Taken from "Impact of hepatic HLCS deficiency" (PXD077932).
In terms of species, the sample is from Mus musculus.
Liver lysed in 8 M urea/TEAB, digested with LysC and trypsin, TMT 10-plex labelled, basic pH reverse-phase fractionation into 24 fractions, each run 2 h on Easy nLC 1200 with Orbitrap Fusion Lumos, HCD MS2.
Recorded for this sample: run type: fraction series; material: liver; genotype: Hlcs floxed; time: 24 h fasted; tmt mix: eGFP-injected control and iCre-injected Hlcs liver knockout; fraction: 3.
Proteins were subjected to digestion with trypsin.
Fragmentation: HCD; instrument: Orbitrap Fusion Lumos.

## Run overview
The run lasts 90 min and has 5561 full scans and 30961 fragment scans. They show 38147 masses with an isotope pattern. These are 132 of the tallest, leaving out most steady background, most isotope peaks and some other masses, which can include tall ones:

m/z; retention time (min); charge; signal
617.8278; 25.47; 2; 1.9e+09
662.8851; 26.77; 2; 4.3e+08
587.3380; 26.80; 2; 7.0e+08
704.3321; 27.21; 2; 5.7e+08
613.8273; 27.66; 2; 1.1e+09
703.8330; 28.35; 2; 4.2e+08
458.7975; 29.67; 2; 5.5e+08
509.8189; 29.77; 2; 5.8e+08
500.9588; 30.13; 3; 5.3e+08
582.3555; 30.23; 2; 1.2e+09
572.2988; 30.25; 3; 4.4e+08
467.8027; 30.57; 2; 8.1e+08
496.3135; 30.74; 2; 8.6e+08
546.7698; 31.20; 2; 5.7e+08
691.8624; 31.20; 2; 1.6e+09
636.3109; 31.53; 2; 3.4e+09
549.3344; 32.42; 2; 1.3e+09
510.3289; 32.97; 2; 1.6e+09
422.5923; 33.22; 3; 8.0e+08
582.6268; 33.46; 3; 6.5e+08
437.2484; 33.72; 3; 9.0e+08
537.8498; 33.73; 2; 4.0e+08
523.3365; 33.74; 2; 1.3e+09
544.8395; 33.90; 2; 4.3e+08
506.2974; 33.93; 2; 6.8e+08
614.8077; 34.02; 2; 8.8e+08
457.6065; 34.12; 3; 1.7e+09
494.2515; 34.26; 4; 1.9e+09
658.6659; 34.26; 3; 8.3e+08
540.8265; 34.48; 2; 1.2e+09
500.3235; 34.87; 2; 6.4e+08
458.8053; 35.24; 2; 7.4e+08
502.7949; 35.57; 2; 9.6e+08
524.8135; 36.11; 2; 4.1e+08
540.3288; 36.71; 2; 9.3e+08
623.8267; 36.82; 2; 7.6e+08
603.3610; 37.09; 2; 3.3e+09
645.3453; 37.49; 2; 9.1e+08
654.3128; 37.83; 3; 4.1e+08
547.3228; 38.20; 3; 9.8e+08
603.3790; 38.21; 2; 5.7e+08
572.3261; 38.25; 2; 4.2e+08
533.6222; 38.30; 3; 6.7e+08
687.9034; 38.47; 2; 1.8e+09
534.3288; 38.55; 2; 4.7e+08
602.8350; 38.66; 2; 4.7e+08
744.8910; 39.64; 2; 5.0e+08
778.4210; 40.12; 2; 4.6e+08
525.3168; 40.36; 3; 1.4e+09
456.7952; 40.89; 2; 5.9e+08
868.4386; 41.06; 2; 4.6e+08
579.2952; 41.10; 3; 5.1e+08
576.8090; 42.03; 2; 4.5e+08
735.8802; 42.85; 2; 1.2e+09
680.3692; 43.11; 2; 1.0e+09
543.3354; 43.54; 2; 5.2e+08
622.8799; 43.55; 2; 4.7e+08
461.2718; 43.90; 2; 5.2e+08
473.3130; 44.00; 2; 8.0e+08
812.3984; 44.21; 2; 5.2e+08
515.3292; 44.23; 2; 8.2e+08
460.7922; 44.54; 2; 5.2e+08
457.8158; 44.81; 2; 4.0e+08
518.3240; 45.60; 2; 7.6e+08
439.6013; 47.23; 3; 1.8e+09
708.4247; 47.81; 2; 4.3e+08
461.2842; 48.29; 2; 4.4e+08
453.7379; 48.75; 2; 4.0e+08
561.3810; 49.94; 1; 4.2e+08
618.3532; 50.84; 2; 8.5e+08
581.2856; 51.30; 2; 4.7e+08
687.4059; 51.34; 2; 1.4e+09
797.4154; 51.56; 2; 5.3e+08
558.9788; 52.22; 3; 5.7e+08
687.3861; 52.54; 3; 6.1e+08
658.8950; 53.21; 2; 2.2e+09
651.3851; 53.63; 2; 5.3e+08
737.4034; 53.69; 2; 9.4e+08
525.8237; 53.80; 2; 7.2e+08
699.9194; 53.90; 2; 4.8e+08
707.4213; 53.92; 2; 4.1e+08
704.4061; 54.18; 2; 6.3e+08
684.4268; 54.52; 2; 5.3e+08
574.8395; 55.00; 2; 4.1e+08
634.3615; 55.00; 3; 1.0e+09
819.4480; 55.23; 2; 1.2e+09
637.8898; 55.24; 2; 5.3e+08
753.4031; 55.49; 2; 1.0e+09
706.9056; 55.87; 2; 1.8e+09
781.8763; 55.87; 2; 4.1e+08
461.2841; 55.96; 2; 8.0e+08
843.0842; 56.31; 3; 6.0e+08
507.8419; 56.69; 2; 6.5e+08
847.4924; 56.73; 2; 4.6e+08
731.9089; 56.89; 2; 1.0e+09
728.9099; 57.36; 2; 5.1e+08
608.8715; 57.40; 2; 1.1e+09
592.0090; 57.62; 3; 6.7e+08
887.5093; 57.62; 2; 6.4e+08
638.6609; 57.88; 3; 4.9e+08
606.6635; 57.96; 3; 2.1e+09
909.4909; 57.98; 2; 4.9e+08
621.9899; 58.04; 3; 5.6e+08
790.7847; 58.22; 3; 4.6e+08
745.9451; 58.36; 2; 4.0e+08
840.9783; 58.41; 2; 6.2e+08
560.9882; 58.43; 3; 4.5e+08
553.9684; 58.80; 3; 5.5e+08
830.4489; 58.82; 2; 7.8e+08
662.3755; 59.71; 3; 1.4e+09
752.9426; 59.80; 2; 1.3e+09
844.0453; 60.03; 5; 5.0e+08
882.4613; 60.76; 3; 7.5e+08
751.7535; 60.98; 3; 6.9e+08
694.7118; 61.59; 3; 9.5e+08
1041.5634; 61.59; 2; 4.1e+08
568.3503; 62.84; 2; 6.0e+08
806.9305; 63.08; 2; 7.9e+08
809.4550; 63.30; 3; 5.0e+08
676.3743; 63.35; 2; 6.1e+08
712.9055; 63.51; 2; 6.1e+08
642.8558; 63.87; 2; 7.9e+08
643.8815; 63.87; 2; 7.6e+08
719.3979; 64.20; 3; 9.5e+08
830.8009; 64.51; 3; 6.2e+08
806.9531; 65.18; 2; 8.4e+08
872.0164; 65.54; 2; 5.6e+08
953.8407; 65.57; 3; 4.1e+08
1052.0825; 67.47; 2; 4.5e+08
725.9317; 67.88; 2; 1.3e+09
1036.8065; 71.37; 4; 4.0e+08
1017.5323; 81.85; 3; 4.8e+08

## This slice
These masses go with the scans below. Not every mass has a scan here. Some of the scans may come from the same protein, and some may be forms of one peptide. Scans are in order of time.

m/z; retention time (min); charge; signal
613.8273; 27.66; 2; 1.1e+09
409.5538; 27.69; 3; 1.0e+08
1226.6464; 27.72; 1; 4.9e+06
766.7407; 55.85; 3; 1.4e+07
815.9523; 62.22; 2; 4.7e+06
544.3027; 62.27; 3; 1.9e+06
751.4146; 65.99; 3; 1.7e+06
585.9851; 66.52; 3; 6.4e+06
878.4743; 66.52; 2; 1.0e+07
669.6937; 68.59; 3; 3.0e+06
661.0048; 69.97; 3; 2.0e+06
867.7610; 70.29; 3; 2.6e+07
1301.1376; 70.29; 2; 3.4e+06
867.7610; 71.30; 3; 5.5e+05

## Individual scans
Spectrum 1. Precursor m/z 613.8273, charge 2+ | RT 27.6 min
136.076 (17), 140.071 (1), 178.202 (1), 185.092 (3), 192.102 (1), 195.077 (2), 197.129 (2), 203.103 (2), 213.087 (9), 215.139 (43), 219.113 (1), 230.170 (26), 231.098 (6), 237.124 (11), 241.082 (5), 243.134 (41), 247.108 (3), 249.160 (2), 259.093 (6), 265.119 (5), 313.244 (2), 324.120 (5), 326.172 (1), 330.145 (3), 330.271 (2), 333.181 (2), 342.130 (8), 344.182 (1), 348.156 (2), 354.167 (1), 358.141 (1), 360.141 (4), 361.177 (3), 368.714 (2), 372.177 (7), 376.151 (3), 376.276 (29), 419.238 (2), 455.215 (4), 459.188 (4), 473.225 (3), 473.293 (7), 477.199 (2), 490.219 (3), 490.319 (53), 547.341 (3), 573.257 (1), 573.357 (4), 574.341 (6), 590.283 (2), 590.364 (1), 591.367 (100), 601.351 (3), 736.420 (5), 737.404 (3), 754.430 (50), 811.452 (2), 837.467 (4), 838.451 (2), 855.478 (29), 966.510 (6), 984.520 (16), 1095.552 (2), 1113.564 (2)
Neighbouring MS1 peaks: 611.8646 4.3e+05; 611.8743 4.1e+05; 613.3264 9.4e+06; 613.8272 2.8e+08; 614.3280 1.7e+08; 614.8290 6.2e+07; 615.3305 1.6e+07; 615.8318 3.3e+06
Candidates:
* LEETYTNK[TMT6plex], probability 0.99
Source protein: Hydroxymethylglutaryl-CoA synthase, mitochondrial (Hmgcs2, P54869)
Ion assignments: 136.076 Imm-Y; 203.103 internal ET-CO; 213.087 internal ET-H2O; 215.139 a2; 230.170 tag ion; 231.098 internal ET; 237.124 internal TY-CO; 241.082 internal EE-H2O; 243.134 b2; 247.108 internal TY-H2O; 259.093 internal EE; 265.119 internal TY; 342.130 internal EET-H2O; 344.182 a3; 354.167 b3-H2O; 360.141 internal EET; 368.714 y4-H2O 2+; 372.177 b3; 376.276 y1; 419.238 y5-H2O 2+; 455.215 b4-H2O; 473.225 b4; 473.293 y2-NH3; 490.319 y2; 573.357 y3-H2O; 574.341 y3-NH3; 591.367 y3; 736.420 y4-H2O; 737.404 y4-NH3; 754.430 y4; 837.467 y5-H2O; 838.451 y5-NH3; 855.478 y5; 966.510 y6-H2O; 984.520 y6; 1095.552 y7-H2O; 1113.564 y7

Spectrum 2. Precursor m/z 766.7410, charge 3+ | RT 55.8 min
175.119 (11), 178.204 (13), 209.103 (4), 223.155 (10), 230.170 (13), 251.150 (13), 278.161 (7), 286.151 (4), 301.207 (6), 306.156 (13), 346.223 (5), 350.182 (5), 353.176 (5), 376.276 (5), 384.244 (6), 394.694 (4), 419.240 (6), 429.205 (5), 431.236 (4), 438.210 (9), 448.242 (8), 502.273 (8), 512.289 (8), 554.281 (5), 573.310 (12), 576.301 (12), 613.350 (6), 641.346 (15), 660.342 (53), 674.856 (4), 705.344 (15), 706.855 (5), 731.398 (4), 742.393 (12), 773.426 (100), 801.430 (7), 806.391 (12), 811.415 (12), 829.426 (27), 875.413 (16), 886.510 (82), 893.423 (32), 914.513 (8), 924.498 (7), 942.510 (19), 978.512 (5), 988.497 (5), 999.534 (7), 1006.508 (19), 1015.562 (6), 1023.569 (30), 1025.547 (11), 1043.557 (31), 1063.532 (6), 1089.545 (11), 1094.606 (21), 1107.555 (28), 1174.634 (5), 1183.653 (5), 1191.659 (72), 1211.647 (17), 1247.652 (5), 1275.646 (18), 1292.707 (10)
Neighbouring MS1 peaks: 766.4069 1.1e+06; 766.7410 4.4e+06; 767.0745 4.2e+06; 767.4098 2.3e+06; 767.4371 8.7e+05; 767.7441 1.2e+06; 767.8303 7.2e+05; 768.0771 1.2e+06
Candidates:
* [TMT6plex]-AM[Oxidation]QETSLTPAHLLSAAQQR, probability 0.99
Source protein: Hydroxymethylglutaryl-CoA synthase, mitochondrial (Hmgcs2, P54869)
Ion assignments: 175.119 y1; 209.103 internal AH; 223.155 internal HL-CO; 230.170 tag ion; 251.150 internal HL; 286.151 y2-NH3; 301.207 b1; 306.156 internal PAH; 384.244 b2-CH4SO; 419.240 internal PAHL; 431.236 y3; 448.242 b2; 502.273 y4; 512.289 y9 2+; 573.310 y5; 576.301 b3; 641.346 b4-CH4SO; 660.342 y6; 705.344 b4; 706.855 b11 2+; 742.393 b5-CH4SO; 773.426 y7; 806.391 b5; 829.426 b6-CH4SO; 875.413 b6-H2O; 886.510 y8; 893.423 b6; 942.510 b7-CH4SO; 978.512 a7; 988.497 b7-H2O; 1006.508 b7; 1023.569 y9; 1043.557 b8-CH4SO; 1089.545 b8-H2O; 1094.606 y10; 1107.555 b8; 1174.634 y11-NH3; 1191.659 y11; 1211.647 b10-CH4SO; 1247.652 a10; 1275.646 b10; 1292.707 y12

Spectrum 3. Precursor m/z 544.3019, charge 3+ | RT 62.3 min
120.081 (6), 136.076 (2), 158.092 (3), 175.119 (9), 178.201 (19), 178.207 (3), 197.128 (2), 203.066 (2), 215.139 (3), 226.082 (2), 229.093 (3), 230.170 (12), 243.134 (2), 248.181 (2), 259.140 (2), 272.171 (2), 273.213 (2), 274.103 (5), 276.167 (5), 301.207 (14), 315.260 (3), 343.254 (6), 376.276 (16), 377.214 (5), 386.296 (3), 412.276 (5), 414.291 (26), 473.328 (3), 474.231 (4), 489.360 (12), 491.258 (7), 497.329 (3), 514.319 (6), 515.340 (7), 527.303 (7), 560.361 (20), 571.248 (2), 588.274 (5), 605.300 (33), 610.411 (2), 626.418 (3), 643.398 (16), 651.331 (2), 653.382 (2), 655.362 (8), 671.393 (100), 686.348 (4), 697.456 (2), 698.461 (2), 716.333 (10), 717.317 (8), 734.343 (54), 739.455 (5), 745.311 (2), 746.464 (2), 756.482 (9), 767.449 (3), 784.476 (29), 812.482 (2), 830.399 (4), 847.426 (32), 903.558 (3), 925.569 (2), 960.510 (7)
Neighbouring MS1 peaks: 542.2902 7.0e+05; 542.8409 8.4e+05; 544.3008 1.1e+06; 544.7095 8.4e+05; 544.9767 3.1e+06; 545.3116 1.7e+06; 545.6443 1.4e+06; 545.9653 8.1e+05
Candidates:
* [TMT6plex]-ALEQLLENNTTR, probability 0.99
Source protein: Zinc finger FYVE domain-containing protein 1 (Zfyve1, Q810J8)
Ion assignments: 158.092 y1-NH3; 175.119 y1; 215.139 internal LE-CO; 229.093 internal NN; 230.170 tag ion; 243.134 internal LE; 259.140 y2-NH3; 273.213 a1; 276.167 y2; 301.207 b1; 377.214 y3; 386.296 a2; 414.291 b2; 474.231 y4-NH3; 491.258 y4; 515.340 a3; 588.274 y5-NH3; 605.300 y5; 643.398 a4; 653.382 b4-H2O; 671.393 b4; 716.333 y6-H2O; 717.317 y6-NH3; 734.343 y6; 756.482 a5; 767.449 b5-NH3; 784.476 b5; 830.399 y7-NH3; 847.426 y7; 960.510 y8

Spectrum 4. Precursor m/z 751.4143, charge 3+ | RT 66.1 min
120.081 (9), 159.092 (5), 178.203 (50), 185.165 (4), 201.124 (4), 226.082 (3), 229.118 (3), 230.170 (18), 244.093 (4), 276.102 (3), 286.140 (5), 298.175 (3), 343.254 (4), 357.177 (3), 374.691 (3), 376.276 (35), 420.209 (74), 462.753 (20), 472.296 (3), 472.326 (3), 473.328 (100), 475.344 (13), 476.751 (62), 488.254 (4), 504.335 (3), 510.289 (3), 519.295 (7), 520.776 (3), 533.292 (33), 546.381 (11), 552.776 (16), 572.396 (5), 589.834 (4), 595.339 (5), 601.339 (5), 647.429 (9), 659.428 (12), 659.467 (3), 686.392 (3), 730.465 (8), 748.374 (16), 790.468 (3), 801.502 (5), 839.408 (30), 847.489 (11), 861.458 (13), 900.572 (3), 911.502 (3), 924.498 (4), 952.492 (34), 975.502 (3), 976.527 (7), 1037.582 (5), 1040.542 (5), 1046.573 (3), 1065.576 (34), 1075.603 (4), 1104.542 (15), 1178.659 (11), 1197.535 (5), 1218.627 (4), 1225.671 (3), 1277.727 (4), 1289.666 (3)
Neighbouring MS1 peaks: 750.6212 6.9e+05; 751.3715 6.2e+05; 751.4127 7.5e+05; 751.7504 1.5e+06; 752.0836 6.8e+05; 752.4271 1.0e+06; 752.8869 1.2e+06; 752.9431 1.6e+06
Candidates:
* [TMT6plex]-LEEM[Oxidation]INELAVAM[Oxidation]TAVK[TMT6plex], probability 0.99
Source protein: Transmembrane emp24 domain-containing protein 2 (Tmed2, Q9R0Q3)
Ion assignments: 230.170 tag ion; 343.254 b1; 376.276 y1; 472.296 b2; 475.344 y2; 546.381 y3; 601.339 b3; 647.429 y4; 730.465 y5-CH4SO; 748.374 b4; 801.502 y6-CH4SO; 847.489 y6-H2O; 861.458 b5; 900.572 y7-CH4SO; 911.502 b6-CH4SO; 975.502 b6; 1040.542 b7-CH4SO; 1104.542 b7; 1277.727 y10

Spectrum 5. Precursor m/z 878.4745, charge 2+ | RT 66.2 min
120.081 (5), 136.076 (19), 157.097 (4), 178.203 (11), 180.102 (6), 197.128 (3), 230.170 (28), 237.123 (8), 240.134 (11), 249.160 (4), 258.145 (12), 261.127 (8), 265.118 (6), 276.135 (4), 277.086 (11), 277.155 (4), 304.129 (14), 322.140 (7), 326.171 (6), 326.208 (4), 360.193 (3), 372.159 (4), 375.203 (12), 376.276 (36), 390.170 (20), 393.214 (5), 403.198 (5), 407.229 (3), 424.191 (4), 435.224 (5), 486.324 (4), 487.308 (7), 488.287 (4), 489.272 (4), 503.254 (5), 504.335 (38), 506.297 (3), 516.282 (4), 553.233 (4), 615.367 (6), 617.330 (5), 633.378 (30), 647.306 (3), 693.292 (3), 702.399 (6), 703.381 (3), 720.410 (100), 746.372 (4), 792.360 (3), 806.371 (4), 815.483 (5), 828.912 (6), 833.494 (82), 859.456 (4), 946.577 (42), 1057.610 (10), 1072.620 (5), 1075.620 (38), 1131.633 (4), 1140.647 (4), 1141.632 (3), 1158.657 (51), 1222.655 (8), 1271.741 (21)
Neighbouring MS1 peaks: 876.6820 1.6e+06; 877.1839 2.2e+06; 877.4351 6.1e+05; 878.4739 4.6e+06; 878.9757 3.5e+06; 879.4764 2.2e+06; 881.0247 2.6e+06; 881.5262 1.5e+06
Candidates:
* VGTYLM[Oxidation]ELLSEQK[TMT6plex], probability 0.99
Source protein: Ethanolamine-phosphate phospho-lyase (Etnppl, Q8BWU8)
Ion assignments: 136.076 Imm-Y; 157.097 b2; 230.170 tag ion; 237.123 internal TY-CO; 240.134 b3-H2O; 249.160 internal YL-CO; 258.145 b3; 261.127 internal LM[Oxidation]; 265.118 internal TY; 277.086 internal M[Oxidation]E; 277.155 internal YL; 304.129 internal GTY-H2O; 322.140 internal GTY; 372.159 internal LM[Oxidation]E-H2O; 376.276 y1; 390.170 internal LM[Oxidation]E; 403.198 b4-H2O; 424.191 internal YLM[Oxidation]; 435.224 internal GTYL; 486.324 y2-H2O; 487.308 y2-NH3; 503.254 internal LM[Oxidation]EL; 504.335 y2; 516.282 b5-H2O; 553.233 internal YLM[Oxidation]E; 615.367 y3-H2O; 617.330 b6-CH4SO; 633.378 y3; 702.399 y4-H2O; 703.381 y4-NH3; 720.410 y4; 746.372 b7-CH4SO; 792.360 b7-H2O; 815.483 y5-H2O; 833.494 y5; 859.456 b8-CH4SO; 946.577 y6; 1057.610 y7-H2O; 1075.620 y7; 1158.657 y8-CH4SO; 1222.655 y8; 1271.741 y9-CH4SO

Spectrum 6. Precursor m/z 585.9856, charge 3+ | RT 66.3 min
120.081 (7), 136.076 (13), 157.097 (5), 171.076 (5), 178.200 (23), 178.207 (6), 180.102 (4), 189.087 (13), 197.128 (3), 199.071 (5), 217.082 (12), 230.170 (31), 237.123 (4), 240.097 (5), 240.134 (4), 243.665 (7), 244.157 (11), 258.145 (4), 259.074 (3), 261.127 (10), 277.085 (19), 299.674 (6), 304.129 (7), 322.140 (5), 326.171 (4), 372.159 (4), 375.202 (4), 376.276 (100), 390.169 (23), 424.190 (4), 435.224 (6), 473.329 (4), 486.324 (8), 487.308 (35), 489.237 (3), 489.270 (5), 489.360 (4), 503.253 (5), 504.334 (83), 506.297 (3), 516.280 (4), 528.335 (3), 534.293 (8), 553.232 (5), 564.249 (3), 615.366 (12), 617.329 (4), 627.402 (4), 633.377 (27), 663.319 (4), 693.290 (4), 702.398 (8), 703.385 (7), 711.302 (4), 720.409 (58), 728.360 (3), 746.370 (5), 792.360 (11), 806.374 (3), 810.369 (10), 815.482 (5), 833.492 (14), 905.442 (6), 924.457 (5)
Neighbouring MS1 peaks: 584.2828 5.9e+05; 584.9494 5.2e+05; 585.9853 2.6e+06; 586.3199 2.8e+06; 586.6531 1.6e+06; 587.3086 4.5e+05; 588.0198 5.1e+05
Same neutral mass as scan 5, at another charge and at about the same time. The peaks in common include scan 5's b2, b3, y1, y2, y3, y4 and y5.
Candidates:
* VGTYLM[Oxidation]ELLSEQK[TMT6plex], probability 0.99
Source protein: Ethanolamine-phosphate phospho-lyase (Etnppl, Q8BWU8)
Ion assignments: 136.076 Imm-Y; 157.097 b2; 189.087 internal SE-CO; 199.071 internal SE-H2O; 217.082 internal SE; 230.170 tag ion; 240.134 b3-H2O; 244.157 y2-NH3 2+; 258.145 b3; 259.074 internal M[Oxidation]E-H2O; 261.127 internal LM[Oxidation]; 277.085 internal M[Oxidation]E; 304.129 internal GTY-H2O; 322.140 internal GTY; 372.159 internal LM[Oxidation]E-H2O; 376.276 y1; 390.169 internal LM[Oxidation]E; 424.190 internal YLM[Oxidation]; 435.224 internal GTYL; 486.324 y2-H2O; 487.308 y2-NH3; 503.253 internal LM[Oxidation]EL; 504.334 y2; 506.297 a5; 516.280 b5-H2O; 534.293 b5; 553.232 internal YLM[Oxidation]E; 615.366 y3-H2O; 617.329 b6-CH4SO; 633.377 y3; 663.319 b6-H2O; 702.398 y4-H2O; 703.385 y4-NH3; 720.409 y4; 746.370 b7-CH4SO; 792.360 b7-H2O; 810.369 b7; 815.482 y5-H2O; 833.492 y5; 905.442 b8-H2O

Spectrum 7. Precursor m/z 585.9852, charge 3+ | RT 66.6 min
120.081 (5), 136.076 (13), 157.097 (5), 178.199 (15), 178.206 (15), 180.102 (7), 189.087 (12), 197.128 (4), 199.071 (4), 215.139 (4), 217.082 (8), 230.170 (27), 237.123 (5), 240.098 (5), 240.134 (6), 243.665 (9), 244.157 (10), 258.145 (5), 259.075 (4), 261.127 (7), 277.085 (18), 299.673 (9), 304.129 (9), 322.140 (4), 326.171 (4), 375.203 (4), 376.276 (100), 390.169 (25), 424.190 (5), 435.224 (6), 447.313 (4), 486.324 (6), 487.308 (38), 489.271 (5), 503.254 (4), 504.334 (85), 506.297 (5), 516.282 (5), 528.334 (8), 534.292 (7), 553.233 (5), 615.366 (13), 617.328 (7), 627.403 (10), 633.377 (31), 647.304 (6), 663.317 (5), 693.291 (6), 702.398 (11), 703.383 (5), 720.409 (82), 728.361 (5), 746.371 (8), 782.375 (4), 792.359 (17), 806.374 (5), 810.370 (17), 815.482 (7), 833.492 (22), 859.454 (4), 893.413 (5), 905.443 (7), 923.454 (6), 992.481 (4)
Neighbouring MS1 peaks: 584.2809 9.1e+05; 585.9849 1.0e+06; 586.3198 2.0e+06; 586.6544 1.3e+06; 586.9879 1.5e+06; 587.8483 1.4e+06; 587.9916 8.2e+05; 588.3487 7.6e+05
The same neutral mass as scan 5, in a different charge state and at about the same time. The peaks in common include that scan's b2, b3, y1, y2, y3, y4 and y5.
Candidates:
* VGTYLM[Oxidation]ELLSEQK[TMT6plex], probability 0.99
Source protein: Ethanolamine-phosphate phospho-lyase (Etnppl, Q8BWU8)
Ion assignments: 136.076 Imm-Y; 157.097 b2; 189.087 internal SE-CO; 199.071 internal SE-H2O; 217.082 internal SE; 230.170 tag ion; 240.134 b3-H2O; 244.157 y2-NH3 2+; 258.145 b3; 259.075 internal M[Oxidation]E-H2O; 261.127 internal LM[Oxidation]; 277.085 internal M[Oxidation]E; 304.129 internal GTY-H2O; 322.140 internal GTY; 376.276 y1; 390.169 internal LM[Oxidation]E; 424.190 internal YLM[Oxidation]; 435.224 internal GTYL; 486.324 y2-H2O; 487.308 y2-NH3; 503.254 internal LM[Oxidation]EL; 504.334 y2; 506.297 a5; 516.282 b5-H2O; 534.292 b5; 553.233 internal YLM[Oxidation]E; 615.366 y3-H2O; 617.328 b6-CH4SO; 633.377 y3; 663.317 b6-H2O; 702.398 y4-H2O; 703.383 y4-NH3; 720.409 y4; 746.371 b7-CH4SO; 782.375 a7; 792.359 b7-H2O; 810.370 b7; 815.482 y5-H2O; 833.492 y5; 859.454 b8-CH4SO; 905.443 b8-H2O; 923.454 b8

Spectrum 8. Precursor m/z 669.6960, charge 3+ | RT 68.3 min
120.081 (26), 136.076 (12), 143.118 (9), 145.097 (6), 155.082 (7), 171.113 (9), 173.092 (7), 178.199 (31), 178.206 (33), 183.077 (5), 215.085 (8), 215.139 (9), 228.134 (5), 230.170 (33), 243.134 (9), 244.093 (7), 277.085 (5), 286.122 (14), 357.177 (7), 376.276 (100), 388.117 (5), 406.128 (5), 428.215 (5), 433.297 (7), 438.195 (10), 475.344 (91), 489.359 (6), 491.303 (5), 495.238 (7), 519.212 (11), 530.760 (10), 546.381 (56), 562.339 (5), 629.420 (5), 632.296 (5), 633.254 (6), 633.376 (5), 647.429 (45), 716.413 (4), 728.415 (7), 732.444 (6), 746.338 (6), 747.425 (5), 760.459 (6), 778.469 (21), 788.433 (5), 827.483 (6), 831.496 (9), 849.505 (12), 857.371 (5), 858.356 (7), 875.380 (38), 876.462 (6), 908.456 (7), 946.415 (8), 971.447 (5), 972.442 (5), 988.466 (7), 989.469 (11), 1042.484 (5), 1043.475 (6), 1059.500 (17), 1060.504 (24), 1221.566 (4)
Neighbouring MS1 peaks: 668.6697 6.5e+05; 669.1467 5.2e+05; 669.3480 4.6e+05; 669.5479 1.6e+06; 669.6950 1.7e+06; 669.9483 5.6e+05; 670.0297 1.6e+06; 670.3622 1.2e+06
Compared with scan 4, the neutral mass is about 245.15 Da lighter. Shared peaks include that scan's y1, y2, y3 and y4.
Candidates:
* LEEM[Oxidation]INELAVAMTAVK[TMT6plex], probability 0.99
Source protein: Transmembrane emp24 domain-containing protein 2 (Tmed2, Q9R0Q3)
Ion assignments: 143.118 internal AV-CO; 145.097 internal TA-CO; 155.082 internal TA-H2O; 171.113 internal AV; 173.092 internal TA; 215.139 a2; 228.134 internal IN; 230.170 tag ion; 243.134 b2; 244.093 internal NE; 277.085 internal EM[Oxidation]; 357.177 internal INE; 376.276 y1; 388.117 internal EEM[Oxidation]-H2O; 406.128 internal EEM[Oxidation]; 428.215 internal NELA; 475.344 y2; 519.212 b4; 546.381 y3; 629.420 y4-H2O; 632.296 b5; 647.429 y4; 746.338 b6; 760.459 y5-H2O; 778.469 y5; 831.496 y6-H2O; 849.505 y6; 857.371 b7-H2O; 858.356 b7-NH3; 875.380 b7; 971.447 b8-NH3; 972.442 b8-NH3 isotope; 988.466 b8; 1042.484 b9-NH3; 1059.500 b9

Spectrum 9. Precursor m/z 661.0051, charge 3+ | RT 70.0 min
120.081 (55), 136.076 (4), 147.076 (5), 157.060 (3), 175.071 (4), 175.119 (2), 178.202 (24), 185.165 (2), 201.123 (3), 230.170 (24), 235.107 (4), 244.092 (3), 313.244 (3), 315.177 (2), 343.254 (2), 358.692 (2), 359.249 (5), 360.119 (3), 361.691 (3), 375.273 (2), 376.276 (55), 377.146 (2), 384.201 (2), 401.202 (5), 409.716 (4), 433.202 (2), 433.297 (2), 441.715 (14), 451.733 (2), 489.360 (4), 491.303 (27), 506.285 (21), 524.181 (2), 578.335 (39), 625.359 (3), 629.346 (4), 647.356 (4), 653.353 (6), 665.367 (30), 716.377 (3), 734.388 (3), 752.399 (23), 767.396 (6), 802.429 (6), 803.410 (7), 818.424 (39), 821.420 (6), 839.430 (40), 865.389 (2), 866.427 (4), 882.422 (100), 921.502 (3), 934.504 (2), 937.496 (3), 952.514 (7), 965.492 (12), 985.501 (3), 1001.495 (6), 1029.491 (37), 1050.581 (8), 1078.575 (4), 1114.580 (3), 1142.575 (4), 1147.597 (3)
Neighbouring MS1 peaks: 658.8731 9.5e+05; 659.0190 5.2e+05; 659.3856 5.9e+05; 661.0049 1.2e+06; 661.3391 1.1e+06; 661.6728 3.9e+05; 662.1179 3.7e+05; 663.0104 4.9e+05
Candidates:
* [TMT6plex]-LM[Dioxidation]FNDFLSSSSDK[TMT6plex], probability 0.90
Source protein: Hydroxymethylglutaryl-CoA synthase, mitochondrial (Hmgcs2, P54869)
Ion assignments: 120.081 Imm-F; 147.076 internal SS-CO; 157.060 internal SS-H2O; 175.071 internal SS; 201.123 internal LS; 230.170 tag ion; 343.254 b1; 359.249 y1-NH3; 376.276 y1; 377.146 internal FND; 491.303 y2; 506.285 b2; 578.335 y3; 625.359 a3; 647.356 y4-H2O; 653.353 b3; 665.367 y4; 734.388 y5-H2O; 752.399 y5; 767.396 b4; 821.420 y6-H2O; 839.430 y6; 865.389 b5-NH3; 882.422 b5; 934.504 y7-H2O; 952.514 y7; 1001.495 a6; 1029.491 b6; 1114.580 a7; 1142.575 b7

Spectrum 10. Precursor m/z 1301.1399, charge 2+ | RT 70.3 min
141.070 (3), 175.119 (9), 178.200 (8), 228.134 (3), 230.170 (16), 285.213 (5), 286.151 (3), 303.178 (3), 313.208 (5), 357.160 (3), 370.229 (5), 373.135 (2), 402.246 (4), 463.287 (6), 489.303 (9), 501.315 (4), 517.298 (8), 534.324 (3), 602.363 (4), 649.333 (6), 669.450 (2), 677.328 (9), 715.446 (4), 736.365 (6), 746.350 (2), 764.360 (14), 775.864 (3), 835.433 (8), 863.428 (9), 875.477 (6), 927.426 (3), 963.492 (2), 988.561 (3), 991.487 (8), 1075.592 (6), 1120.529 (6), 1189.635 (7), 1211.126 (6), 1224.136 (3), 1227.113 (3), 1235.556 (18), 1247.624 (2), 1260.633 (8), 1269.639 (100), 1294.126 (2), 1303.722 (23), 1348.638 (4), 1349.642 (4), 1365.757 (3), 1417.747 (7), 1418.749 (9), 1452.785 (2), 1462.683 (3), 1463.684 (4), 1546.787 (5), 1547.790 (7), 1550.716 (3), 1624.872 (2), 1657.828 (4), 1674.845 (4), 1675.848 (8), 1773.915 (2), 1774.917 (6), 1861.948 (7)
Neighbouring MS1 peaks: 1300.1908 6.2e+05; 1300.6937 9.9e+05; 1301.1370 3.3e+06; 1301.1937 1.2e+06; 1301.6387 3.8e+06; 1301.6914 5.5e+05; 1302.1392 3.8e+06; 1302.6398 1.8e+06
Candidates:
* [TMT6plex]-M[Oxidation]GFC[Carbamidomethyl]SVQEDINSLC[Carbamidomethyl]LTVVQR, probability 0.99
Source protein: Hydroxymethylglutaryl-CoA synthase, mitochondrial (Hmgcs2, P54869)
Ion assignments: 175.119 y1; 230.170 tag ion; 286.151 y2-NH3; 303.178 y2; 370.229 b2-CH4SO; 402.246 y3; 501.315 y4; 517.298 b3-CH4SO; 602.363 y5; 677.328 b4-CH4SO; 715.446 y6; 764.360 b5-CH4SO; 863.428 b6-CH4SO; 875.477 y7; 927.426 b6; 988.561 y8; 991.487 b7-CH4SO; 1075.592 y9; 1120.529 b8-CH4SO; 1189.635 y10; 1235.556 b9-CH4SO; 1348.638 b10-CH4SO; 1349.642 b10-CH4SO isotope; 1417.747 y12; 1418.749 y12 isotope; 1462.683 b11-CH4SO; 1463.684 b11-CH4SO isotope; 1546.787 y13; 1547.790 y13 isotope; 1657.828 y14-NH3; 1674.845 y14; 1773.915 y15

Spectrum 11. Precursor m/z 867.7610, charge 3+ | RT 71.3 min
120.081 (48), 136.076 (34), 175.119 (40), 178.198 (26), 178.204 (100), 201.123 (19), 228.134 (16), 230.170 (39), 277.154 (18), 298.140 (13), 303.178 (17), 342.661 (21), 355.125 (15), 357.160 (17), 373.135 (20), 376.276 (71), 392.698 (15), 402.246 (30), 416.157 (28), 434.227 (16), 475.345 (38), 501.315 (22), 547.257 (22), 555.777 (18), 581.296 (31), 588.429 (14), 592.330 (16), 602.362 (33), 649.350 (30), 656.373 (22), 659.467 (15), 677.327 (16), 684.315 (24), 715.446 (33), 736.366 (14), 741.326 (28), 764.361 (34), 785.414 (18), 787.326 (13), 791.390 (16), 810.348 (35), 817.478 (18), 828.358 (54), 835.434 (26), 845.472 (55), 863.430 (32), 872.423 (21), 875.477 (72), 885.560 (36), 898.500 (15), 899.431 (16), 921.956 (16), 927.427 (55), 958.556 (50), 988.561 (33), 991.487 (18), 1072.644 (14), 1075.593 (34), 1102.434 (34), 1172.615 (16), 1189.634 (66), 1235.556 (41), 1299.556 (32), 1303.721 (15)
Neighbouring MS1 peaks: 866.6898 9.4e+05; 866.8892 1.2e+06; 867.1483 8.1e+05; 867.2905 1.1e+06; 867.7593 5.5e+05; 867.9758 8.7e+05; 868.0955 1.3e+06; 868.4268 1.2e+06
The same neutral mass as scan 10, at another charge. Shared peaks include scan 10's y3, y4, y5, y6, y7, y8, y9 and y10.
Candidates:
* [TMT6plex]-M[Oxidation]GFC[Carbamidomethyl]SVQEDINSLC[Carbamidomethyl]LTVVQR, probability 0.99
Source protein: Hydroxymethylglutaryl-CoA synthase, mitochondrial (Hmgcs2, P54869)
Ion assignments: 120.081 Imm-F; 175.119 y1; 230.170 tag ion; 303.178 y2; 355.125 internal QED-H2O; 373.135 internal QED; 402.246 y3; 434.227 b2; 501.315 y4; 581.296 b3; 602.362 y5; 677.327 b4-CH4SO; 715.446 y6; 741.326 b4; 764.361 b5-CH4SO; 810.348 b5-H2O; 828.358 b5; 863.430 b6-CH4SO; 875.477 y7; 899.431 a6; 927.427 b6; 988.561 y8; 991.487 b7-CH4SO; 1075.593 y9; 1172.615 y10-NH3; 1189.634 y10; 1235.556 b9-CH4SO; 1299.556 b9

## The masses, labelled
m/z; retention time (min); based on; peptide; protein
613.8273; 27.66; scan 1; LEETYTNK[TMT6plex]; Hmgcs2
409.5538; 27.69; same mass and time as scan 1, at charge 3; LEETYTNK[TMT6plex]; Hmgcs2
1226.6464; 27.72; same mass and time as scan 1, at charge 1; LEETYTNK[TMT6plex]; Hmgcs2
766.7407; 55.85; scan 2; [TMT6plex]-AM[Oxidation]QETSLTPAHLLSAAQQR; Hmgcs2
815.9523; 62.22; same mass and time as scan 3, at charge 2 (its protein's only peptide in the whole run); [TMT6plex]-ALEQLLENNTTR; Zfyve1 (rests on one peptide)
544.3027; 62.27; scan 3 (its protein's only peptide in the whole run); [TMT6plex]-ALEQLLENNTTR; Zfyve1 (rests on one peptide)
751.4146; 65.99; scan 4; [TMT6plex]-LEEM[Oxidation]INELAVAM[Oxidation]TAVK[TMT6plex]; Tmed2
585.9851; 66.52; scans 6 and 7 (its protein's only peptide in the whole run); VGTYLM[Oxidation]ELLSEQK[TMT6plex]; Etnppl (rests on one peptide)
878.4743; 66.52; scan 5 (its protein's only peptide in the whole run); VGTYLM[Oxidation]ELLSEQK[TMT6plex]; Etnppl (rests on one peptide)
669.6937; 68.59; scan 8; LEEM[Oxidation]INELAVAMTAVK[TMT6plex]; Tmed2
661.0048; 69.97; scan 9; [TMT6plex]-LM[Dioxidation]FNDFLSSSSDK[TMT6plex]; Hmgcs2
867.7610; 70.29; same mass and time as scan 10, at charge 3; [TMT6plex]-M[Oxidation]GFC[Carbamidomethyl]SVQEDINSLC[Carbamidomethyl]LTVVQR; Hmgcs2
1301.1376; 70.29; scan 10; [TMT6plex]-M[Oxidation]GFC[Carbamidomethyl]SVQEDINSLC[Carbamidomethyl]LTVVQR; Hmgcs2
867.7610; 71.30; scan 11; [TMT6plex]-M[Oxidation]GFC[Carbamidomethyl]SVQEDINSLC[Carbamidomethyl]LTVVQR; Hmgcs2

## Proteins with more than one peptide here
- Scans 1, 2, 9, 10 and 11: 4 peptides of Hydroxymethylglutaryl-CoA synthase, mitochondrial (Hmgcs2, P54869). These scans cover residues 17-35, 93-112, 315-327 and 343-350 of its 508 residues.